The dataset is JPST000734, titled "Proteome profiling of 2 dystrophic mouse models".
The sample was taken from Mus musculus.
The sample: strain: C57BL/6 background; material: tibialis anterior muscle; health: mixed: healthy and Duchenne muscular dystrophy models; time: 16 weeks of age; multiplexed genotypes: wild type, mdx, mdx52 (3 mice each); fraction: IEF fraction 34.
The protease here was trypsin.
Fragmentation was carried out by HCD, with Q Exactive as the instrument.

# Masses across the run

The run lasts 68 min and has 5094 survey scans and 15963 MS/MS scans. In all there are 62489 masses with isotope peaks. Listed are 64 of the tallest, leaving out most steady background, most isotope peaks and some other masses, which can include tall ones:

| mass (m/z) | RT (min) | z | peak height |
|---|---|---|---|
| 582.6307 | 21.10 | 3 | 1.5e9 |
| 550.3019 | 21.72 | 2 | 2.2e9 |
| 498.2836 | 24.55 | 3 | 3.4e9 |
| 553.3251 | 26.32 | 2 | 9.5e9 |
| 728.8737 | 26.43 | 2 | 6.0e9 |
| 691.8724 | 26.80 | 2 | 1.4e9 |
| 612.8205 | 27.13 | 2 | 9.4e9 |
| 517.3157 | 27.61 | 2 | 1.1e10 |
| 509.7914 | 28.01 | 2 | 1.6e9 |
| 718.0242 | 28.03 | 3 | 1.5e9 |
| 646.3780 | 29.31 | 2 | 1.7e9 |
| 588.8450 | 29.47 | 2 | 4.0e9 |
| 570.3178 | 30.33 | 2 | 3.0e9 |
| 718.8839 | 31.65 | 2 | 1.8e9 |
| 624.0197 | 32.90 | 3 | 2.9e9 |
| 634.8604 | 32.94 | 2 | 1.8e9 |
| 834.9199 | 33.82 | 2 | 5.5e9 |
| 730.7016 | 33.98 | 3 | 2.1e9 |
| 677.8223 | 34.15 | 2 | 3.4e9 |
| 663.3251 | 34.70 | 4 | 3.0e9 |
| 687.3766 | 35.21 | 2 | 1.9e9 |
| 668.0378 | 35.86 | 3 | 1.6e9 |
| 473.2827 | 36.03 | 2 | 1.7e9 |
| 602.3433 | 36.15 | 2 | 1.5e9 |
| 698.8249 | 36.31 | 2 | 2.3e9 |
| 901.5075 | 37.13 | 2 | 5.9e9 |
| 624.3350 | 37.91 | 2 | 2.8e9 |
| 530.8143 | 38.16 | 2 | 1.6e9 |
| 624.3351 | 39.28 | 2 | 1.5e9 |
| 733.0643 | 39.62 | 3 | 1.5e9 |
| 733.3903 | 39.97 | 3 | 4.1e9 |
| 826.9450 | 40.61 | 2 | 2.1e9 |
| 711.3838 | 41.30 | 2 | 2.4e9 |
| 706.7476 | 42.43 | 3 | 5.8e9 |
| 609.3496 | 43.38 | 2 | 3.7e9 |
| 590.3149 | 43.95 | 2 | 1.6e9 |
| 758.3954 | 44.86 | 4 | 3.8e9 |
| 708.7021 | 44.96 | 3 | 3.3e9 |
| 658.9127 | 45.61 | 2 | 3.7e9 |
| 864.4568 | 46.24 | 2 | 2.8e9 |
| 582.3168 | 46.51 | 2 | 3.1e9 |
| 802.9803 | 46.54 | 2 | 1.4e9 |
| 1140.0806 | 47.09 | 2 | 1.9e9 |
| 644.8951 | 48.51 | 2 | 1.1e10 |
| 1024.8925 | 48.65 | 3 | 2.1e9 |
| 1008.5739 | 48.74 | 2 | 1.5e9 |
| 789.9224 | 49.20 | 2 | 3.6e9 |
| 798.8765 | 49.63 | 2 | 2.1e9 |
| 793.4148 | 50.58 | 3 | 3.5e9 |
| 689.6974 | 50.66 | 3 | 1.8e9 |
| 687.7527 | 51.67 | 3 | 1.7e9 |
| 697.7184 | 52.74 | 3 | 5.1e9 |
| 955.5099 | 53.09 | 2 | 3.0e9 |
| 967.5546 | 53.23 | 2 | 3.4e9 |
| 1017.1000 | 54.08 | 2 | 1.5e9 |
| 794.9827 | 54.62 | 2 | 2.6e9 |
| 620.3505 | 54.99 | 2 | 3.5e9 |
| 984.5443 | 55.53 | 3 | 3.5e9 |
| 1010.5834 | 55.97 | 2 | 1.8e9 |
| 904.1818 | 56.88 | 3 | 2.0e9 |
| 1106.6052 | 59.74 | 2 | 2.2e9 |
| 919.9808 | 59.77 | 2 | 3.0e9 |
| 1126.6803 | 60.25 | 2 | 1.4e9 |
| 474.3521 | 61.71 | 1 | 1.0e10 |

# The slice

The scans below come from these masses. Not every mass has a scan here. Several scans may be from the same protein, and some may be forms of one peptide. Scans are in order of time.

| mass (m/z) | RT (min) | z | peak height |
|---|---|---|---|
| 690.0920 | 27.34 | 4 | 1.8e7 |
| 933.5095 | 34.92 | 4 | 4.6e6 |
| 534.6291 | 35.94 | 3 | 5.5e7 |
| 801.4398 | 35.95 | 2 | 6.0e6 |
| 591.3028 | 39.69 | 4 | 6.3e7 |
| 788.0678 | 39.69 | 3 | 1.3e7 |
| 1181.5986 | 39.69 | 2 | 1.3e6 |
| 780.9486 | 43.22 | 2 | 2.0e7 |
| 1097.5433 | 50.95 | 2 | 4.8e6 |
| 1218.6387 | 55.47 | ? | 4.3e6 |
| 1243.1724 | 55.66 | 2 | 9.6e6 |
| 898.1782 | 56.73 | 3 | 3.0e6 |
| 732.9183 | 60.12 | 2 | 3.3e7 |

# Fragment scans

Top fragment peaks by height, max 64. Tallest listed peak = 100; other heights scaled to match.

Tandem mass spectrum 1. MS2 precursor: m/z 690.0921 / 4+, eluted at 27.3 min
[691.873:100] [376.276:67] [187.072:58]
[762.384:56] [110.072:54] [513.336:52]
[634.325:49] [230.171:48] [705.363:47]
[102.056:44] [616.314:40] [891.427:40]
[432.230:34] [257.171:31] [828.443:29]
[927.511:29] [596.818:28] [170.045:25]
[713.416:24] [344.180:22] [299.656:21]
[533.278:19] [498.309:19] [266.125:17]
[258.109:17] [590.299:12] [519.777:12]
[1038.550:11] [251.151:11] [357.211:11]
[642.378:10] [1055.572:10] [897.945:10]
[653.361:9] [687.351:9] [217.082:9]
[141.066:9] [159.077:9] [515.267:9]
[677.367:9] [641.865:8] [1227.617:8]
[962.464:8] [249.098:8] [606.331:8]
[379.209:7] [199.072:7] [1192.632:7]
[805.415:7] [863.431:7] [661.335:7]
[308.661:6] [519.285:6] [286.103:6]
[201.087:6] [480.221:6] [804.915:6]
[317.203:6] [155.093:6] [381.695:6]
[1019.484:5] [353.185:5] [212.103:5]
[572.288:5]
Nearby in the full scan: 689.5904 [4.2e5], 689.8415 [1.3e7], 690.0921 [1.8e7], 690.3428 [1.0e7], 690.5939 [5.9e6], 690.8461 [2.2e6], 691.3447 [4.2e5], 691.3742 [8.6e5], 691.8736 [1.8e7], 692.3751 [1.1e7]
Best candidate: (tmt)-SDTTAGEAGESSELHQVDAEHK(tmt) selected as M+1
Est. probability: 0.99
Protein: EH domain binding protein 1-like 1 (Ehbp1l1, E9QP49)
Ions assigned: {"imm E": 102.056, "imm H": 110.072, "internal GE-CO": 159.077, "internal GE": 187.072, "internal DT-H2O": 199.072, "internal EA": 201.087, "internal DT": 217.082, "tag ion": 230.171, "internal LH": 251.151, "y2²⁺": 257.171, "internal AGE": 258.109, "internal HQ": 266.125, "b1": 317.203, "y4²⁺": 357.211, "y1": 376.276, "internal LHQ": 379.209, "b2": 432.230, "internal HQVD": 480.221, "y2": 513.336, "b3-H2O": 515.267, "y7-H2O²⁺": 519.285, "y7-NH3²⁺": 519.777, "b3": 533.278, "y8²⁺": 596.818, "a4": 606.331, "b4-H2O": 616.314, "b4": 634.325, "y3": 642.378, "y9²⁺": 653.361, "a5": 677.367, "b5-H2O": 687.351, "b5": 705.363, "y4": 713.416, "b6": 762.384, "y12²⁺": 804.915, "y12²⁺ 13C": 805.415, "y5": 828.443, "a7": 863.431, "b7": 891.427, "y14²⁺": 897.945, "y6": 927.511, "b8": 962.464, "b9": 1019.484, "y7-NH3": 1038.550, "y7": 1055.572, "y8": 1192.632}

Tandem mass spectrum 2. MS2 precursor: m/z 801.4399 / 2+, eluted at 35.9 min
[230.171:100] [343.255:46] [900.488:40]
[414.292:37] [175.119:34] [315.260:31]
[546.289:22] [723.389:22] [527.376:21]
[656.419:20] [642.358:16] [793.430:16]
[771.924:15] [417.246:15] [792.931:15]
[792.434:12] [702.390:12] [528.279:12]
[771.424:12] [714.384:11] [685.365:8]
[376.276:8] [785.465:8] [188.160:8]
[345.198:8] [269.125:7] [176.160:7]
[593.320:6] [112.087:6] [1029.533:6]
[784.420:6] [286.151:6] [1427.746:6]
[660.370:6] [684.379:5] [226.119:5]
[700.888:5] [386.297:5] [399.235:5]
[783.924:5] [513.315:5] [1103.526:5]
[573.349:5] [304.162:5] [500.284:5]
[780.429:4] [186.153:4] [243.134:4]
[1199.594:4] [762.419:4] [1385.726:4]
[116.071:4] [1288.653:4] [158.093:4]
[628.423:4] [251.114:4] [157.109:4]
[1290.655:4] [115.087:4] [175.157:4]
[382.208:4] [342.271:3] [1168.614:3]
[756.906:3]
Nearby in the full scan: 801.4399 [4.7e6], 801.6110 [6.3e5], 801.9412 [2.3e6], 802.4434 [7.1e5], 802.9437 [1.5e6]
Best candidate: (tmt)-IALEEDERLER
Est. probability: 0.99
Protein: EH domain binding protein 1-like 1 (Ehbp1l1, E9QP49)
Ions assigned: {"imm R-NH3": 112.087, "y1-H2O": 157.109, "y1-NH3": 158.093, "y1": 175.119, "tag ion": 230.171, "internal LE": 243.134, "y2-H2O": 286.151, "y2": 304.162, "a1": 315.260, "b1": 343.255, "a2": 386.297, "y3-H2O": 399.235, "b2": 414.292, "y3": 417.246, "b3": 527.376, "internal ERLE": 528.279, "y4": 573.349, "b8²⁺": 593.320, "a4": 628.423, "b4": 656.419, "y5-H2O": 684.379, "y5-NH3": 685.365, "y5": 702.390, "b10²⁺": 714.384, "b5": 785.465, "precursor-H2O²⁺": 792.434, "precursor-NH3²⁺": 792.931, "precursor-NH3²⁺ 13C": 793.430, "b6": 900.488, "b7": 1029.533, "b8-NH3": 1168.614}

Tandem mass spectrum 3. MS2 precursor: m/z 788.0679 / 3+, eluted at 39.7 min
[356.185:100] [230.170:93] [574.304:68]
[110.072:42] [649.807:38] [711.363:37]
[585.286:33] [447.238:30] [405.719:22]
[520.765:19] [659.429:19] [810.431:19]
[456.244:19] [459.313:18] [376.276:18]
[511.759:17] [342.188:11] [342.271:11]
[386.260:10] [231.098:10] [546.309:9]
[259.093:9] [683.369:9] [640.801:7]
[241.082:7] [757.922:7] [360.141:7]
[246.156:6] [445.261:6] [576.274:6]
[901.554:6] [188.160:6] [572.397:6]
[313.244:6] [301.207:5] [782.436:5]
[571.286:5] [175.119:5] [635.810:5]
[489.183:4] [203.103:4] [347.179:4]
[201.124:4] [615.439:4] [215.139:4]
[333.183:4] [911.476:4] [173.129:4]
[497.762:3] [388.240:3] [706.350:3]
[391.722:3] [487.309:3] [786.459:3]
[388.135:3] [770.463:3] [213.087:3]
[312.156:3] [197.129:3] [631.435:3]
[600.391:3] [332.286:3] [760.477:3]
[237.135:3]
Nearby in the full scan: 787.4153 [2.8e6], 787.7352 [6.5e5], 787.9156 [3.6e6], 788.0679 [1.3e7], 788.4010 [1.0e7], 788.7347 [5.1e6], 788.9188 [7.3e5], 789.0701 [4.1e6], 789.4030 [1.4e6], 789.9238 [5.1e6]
Best candidate: (tmt)-ASGEHVTEEEIESLMK(tmt)D
Est. probability: 0.99
Protein: Troponin C, skeletal muscle (Tnnc2, P20801)
Ions assigned: {"imm H": 110.072, "internal VT-CO": 173.129, "internal VT": 201.124, "internal TE-CO": 203.103, "internal TE-H2O": 213.087, "tag ion": 230.170, "internal TE": 231.098, "internal HV": 237.135, "internal EE-H2O": 241.082, "y2²⁺": 246.156, "internal EE": 259.093, "b1": 301.207, "b5-H2O²⁺": 347.179, "b5²⁺": 356.185, "internal TEE": 360.141, "internal EEE": 388.135, "b2": 388.240, "b6²⁺": 405.719, "b3": 445.261, "b7-H2O²⁺": 447.238, "b7²⁺": 456.244, "internal TEEE": 489.183, "b8-H2O²⁺": 511.759, "b8²⁺": 520.765, "a4": 546.309, "b4": 574.304, "b9-H2O²⁺": 576.274, "b9²⁺": 585.286, "b10-H2O²⁺": 640.801, "b10²⁺": 649.807, "a5": 683.369, "b11²⁺": 706.350, "b5": 711.363, "a6": 782.436, "b6": 810.431, "b7": 911.476}

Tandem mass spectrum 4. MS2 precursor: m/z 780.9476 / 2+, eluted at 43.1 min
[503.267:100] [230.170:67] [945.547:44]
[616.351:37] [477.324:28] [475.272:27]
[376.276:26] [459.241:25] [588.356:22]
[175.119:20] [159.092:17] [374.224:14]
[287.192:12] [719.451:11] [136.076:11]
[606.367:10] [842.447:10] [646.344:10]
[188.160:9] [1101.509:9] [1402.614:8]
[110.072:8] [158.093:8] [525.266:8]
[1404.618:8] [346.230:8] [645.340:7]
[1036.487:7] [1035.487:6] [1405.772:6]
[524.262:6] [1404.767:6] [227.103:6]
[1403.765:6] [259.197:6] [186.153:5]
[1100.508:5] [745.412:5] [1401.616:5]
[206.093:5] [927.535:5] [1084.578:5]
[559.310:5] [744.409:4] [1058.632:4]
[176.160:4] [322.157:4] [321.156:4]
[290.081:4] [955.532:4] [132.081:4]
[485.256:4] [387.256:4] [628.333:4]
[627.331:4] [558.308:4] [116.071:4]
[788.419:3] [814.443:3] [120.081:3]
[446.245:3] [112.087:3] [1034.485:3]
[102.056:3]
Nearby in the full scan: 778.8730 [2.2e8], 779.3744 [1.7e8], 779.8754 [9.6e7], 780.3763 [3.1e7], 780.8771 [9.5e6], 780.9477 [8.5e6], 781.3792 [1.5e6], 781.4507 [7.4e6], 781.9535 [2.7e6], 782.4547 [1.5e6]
Best candidate: (tmt)-GSEIPELETK(tmt)
Est. probability: 0.99
Protein: EH domain binding protein 1-like 1 (Ehbp1l1, E9QP49)
Ions assigned: {"imm E": 102.056, "internal PE": 227.103, "tag ion": 230.170, "a1": 259.197, "b1": 287.192, "a2": 346.230, "b2": 374.224, "y1": 376.276, "a3": 475.272, "y2": 477.324, "b3-H2O": 485.256, "b3": 503.267, "y3-H2O": 588.356, "y3": 606.367, "b4": 616.351, "y4": 719.451, "b6": 842.447, "y6-H2O": 927.535, "y6": 945.547, "b7": 955.532, "y7": 1058.632, "b8": 1084.578}

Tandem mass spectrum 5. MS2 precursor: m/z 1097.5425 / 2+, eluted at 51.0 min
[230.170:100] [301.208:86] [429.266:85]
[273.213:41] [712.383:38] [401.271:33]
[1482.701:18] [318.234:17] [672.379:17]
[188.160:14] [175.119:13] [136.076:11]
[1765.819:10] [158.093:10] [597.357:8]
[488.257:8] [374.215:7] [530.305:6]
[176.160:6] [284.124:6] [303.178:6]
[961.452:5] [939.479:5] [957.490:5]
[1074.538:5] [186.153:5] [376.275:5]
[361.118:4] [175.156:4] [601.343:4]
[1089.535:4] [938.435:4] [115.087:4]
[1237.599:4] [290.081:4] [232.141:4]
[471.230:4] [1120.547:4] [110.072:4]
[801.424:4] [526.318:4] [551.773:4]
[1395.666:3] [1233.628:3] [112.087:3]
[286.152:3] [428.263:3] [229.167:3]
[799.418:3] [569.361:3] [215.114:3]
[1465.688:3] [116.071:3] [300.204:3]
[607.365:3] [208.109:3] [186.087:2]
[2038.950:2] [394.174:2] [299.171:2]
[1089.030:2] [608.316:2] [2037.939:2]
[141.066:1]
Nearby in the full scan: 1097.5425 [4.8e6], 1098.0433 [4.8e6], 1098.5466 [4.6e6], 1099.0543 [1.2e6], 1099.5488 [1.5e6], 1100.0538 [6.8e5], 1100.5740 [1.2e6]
Best candidate: (tmt)-AQPADSGTYLC(cam)EALNAAGR
Est. probability: 0.99
Protein: Hemicentin-2 (Hmcn2, A2AJ76)
Ions assigned: {"imm R-NH3": 112.087, "imm Y": 136.076, "y1-NH3": 158.093, "y1": 175.119, "internal NA": 186.087, "y2-NH3": 215.114, "tag ion": 230.170, "y2": 232.141, "a1": 273.213, "internal PAD": 284.124, "y3-NH3": 286.152, "internal C(cam)E": 290.081, "internal ALN": 299.171, "b1": 301.208, "y3": 303.178, "internal C(cam)EA": 361.118, "y4": 374.215, "a2": 401.271, "b2": 429.266, "y5-NH3": 471.230, "y5": 488.257, "b3": 526.318, "a4": 569.361, "b4": 597.357, "y6": 601.343, "y7": 672.379, "b5": 712.383, "b6": 799.418, "y8": 801.424, "y18-H2O²⁺": 938.435, "b8-H2O": 939.479, "b8": 957.490, "y9": 961.452, "y10": 1074.538, "precursor-NH3²⁺": 1089.030, "b9": 1120.547, "b10": 1233.628, "y11": 1237.599, "y13": 1395.666, "y14-NH3": 1465.688, "y14": 1482.701, "y17": 1765.819}

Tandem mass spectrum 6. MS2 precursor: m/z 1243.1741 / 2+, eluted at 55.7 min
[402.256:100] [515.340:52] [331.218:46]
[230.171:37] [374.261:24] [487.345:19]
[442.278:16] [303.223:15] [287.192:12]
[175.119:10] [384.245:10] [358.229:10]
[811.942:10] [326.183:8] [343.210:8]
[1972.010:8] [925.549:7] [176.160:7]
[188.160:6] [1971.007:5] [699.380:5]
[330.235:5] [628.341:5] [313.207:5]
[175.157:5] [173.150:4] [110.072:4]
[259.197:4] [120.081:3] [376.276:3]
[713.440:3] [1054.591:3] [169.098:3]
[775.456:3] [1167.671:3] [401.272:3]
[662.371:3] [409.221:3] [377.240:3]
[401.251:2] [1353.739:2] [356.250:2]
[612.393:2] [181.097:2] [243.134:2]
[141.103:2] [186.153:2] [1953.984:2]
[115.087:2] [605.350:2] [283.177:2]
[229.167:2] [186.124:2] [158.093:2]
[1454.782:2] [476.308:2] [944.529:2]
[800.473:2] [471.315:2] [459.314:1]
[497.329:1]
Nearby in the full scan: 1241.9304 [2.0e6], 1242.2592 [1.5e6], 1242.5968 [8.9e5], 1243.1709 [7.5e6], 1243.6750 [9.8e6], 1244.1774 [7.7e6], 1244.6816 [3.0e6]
Best candidate: (tmt)-TALPTSGSSTGELELLAGEVPAR
Est. probability: 0.99
Protein: Epsin-1 (Epn1, Q80VP1)
Ions assigned: {"internal PA-CO": 141.103, "y1-NH3": 158.093, "internal PA": 169.098, "y1": 175.119, "tag ion": 230.171, "internal EL": 243.134, "a1": 303.223, "y3-NH3": 326.183, "b1": 331.218, "y3": 343.210, "a2": 374.261, "b2-H2O": 384.245, "b2": 402.256, "y4": 442.278, "a3": 487.345, "b3-H2O": 497.329, "b3": 515.340, "b4": 612.393, "y6": 628.341, "y7": 699.380, "b5": 713.440, "b6": 800.473, "y9": 925.549, "b8": 944.529, "y10": 1054.591, "y11": 1167.671, "y13": 1353.739, "y14": 1454.782, "y20-NH3": 1953.984, "y20": 1971.007, "y20 13C": 1972.010}

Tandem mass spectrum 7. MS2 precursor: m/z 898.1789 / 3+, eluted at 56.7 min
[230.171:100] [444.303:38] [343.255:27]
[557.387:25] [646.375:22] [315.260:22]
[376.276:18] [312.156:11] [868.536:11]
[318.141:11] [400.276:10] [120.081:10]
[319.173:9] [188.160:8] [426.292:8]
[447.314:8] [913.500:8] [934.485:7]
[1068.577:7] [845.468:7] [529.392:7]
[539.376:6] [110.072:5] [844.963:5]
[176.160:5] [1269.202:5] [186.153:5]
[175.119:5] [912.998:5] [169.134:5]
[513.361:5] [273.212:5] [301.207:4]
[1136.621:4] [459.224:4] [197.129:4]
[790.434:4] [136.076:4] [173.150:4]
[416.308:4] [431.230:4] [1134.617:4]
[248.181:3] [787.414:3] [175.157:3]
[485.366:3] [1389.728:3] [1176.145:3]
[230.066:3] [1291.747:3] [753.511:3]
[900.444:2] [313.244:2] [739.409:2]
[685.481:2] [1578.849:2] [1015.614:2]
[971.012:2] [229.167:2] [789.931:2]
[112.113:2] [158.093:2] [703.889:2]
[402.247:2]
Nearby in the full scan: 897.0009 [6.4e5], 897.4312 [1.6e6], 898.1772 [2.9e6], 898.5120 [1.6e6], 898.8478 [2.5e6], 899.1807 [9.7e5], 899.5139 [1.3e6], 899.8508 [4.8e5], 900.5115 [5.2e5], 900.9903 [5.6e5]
Best candidate: (tmt)-ITLPVDFVTADK(tmt)FD(-h2o)ENAK(tmt)
Est. probability: 0.75
Not ruled out: (tmt)-ITLPVDFVTADK(tmt)FDE(-h2o)NAK(tmt), probability 0.10
Protein: Phosphoglycerate kinase 1 (Pgk1, P09411)
Ions assigned (best match): {"imm F": 120.081, "internal PV-CO": 169.134, "internal PV": 197.129, "tag ion": 230.171, "internal PVD": 312.156, "a1": 315.260, "b1": 343.255, "y1": 376.276, "a2": 416.308, "b2-H2O": 426.292, "b2": 444.303, "y2": 447.314, "internal PVDF": 459.224, "a3": 529.392, "b3-H2O": 539.376, "b3": 557.387, "y7²⁺": 646.375, "y8²⁺": 703.889, "y9²⁺": 739.409, "b5": 753.511, "y5": 787.414, "y10²⁺": 789.931, "y10²⁺ 13C": 790.434, "b6": 868.536, "y12²⁺": 912.998, "y12²⁺ 13C": 913.500, "y6": 934.485, "y15²⁺": 1068.577, "y7": 1291.747, "y10": 1578.849}

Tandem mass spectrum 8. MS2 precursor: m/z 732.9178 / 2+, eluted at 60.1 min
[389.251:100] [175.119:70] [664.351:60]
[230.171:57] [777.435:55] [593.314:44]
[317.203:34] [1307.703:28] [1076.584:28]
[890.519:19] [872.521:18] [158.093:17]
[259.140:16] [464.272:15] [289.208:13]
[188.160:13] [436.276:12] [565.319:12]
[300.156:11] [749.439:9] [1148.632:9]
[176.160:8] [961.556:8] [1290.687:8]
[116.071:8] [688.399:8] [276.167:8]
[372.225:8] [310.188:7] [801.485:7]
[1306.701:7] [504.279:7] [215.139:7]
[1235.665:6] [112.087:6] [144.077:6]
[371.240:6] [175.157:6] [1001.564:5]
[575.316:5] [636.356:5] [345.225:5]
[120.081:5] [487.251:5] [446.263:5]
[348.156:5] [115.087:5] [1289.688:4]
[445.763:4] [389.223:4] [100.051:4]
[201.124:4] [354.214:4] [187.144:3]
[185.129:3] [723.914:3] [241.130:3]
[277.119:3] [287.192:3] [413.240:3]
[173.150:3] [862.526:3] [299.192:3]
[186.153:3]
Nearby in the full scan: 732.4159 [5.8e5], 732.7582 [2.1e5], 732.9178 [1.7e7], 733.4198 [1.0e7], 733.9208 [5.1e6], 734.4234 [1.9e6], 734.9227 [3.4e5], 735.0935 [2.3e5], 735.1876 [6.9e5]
Best candidate: (tmt)-SFEALLADLTR
Est. probability: 0.99
Protein: Serine/threonine-protein kinase DCLK1 (Dclk1, Q9JLM8)
Ions assigned: {"imm R-NH3": 112.087, "imm F": 120.081, "y1-NH3": 158.093, "y1": 175.119, "internal AL": 185.129, "internal LT-CO": 187.144, "internal LT": 215.139, "tag ion": 230.171, "y2-NH3": 259.140, "y2": 276.167, "internal FE": 277.119, "a1": 289.208, "internal LAD": 300.156, "b1": 317.203, "internal FEA": 348.156, "y3-H2O": 371.240, "y3-NH3": 372.225, "y3": 389.251, "internal LLAD": 413.240, "a2": 436.276, "b2-H2O": 446.263, "b2": 464.272, "y4-NH3": 487.251, "y4": 504.279, "a3": 565.319, "y5": 575.316, "b3": 593.314, "a4": 636.356, "b4": 664.351, "y6": 688.399, "precursor-H2O²⁺": 723.914, "a5": 749.439, "b5": 777.435, "y7": 801.485, "a6": 862.526, "y8": 872.521, "b6": 890.519, "b7": 961.556, "y9": 1001.564, "b8": 1076.584, "y10": 1148.632}

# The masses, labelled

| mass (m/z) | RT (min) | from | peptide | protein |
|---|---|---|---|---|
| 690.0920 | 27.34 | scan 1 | (tmt)-SDTTAGEAGESSELHQVDAEHK(tmt) selected as M+1 | Ehbp1l1 |
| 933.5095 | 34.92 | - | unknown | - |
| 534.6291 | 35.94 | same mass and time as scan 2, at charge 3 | (tmt)-IALEEDERLER | Ehbp1l1 |
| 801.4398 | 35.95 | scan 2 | (tmt)-IALEEDERLER | Ehbp1l1 |
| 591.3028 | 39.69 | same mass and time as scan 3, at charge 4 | (tmt)-ASGEHVTEEEIESLMK(tmt)D | Tnnc2 |
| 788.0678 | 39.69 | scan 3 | (tmt)-ASGEHVTEEEIESLMK(tmt)D | Tnnc2 |
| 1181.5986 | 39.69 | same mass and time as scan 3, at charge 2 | (tmt)-ASGEHVTEEEIESLMK(tmt)D | Tnnc2 |
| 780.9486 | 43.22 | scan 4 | (tmt)-GSEIPELETK(tmt) | Ehbp1l1 |
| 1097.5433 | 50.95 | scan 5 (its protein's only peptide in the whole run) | (tmt)-AQPADSGTYLC(cam)EALNAAGR | Hmcn2 (rests on one peptide) |
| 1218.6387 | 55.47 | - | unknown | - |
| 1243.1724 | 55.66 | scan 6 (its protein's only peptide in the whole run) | (tmt)-TALPTSGSSTGELELLAGEVPAR | Epn1 (rests on one peptide) |
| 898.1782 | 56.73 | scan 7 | (tmt)-ITLPVDFVTADK(tmt)FD(-h2o)ENAK(tmt) (site uncertain) | Pgk1 |
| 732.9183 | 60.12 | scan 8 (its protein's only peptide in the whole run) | (tmt)-SFEALLADLTR | Dclk1 (rests on one peptide) |

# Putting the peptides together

- Scans 1, 2 and 4: 3 peptides of EH domain binding protein 1-like 1 (Ehbp1l1, E9QP49). These scans cover residues 402-423, 975-984 and 1686-1696 of its 1718 residues.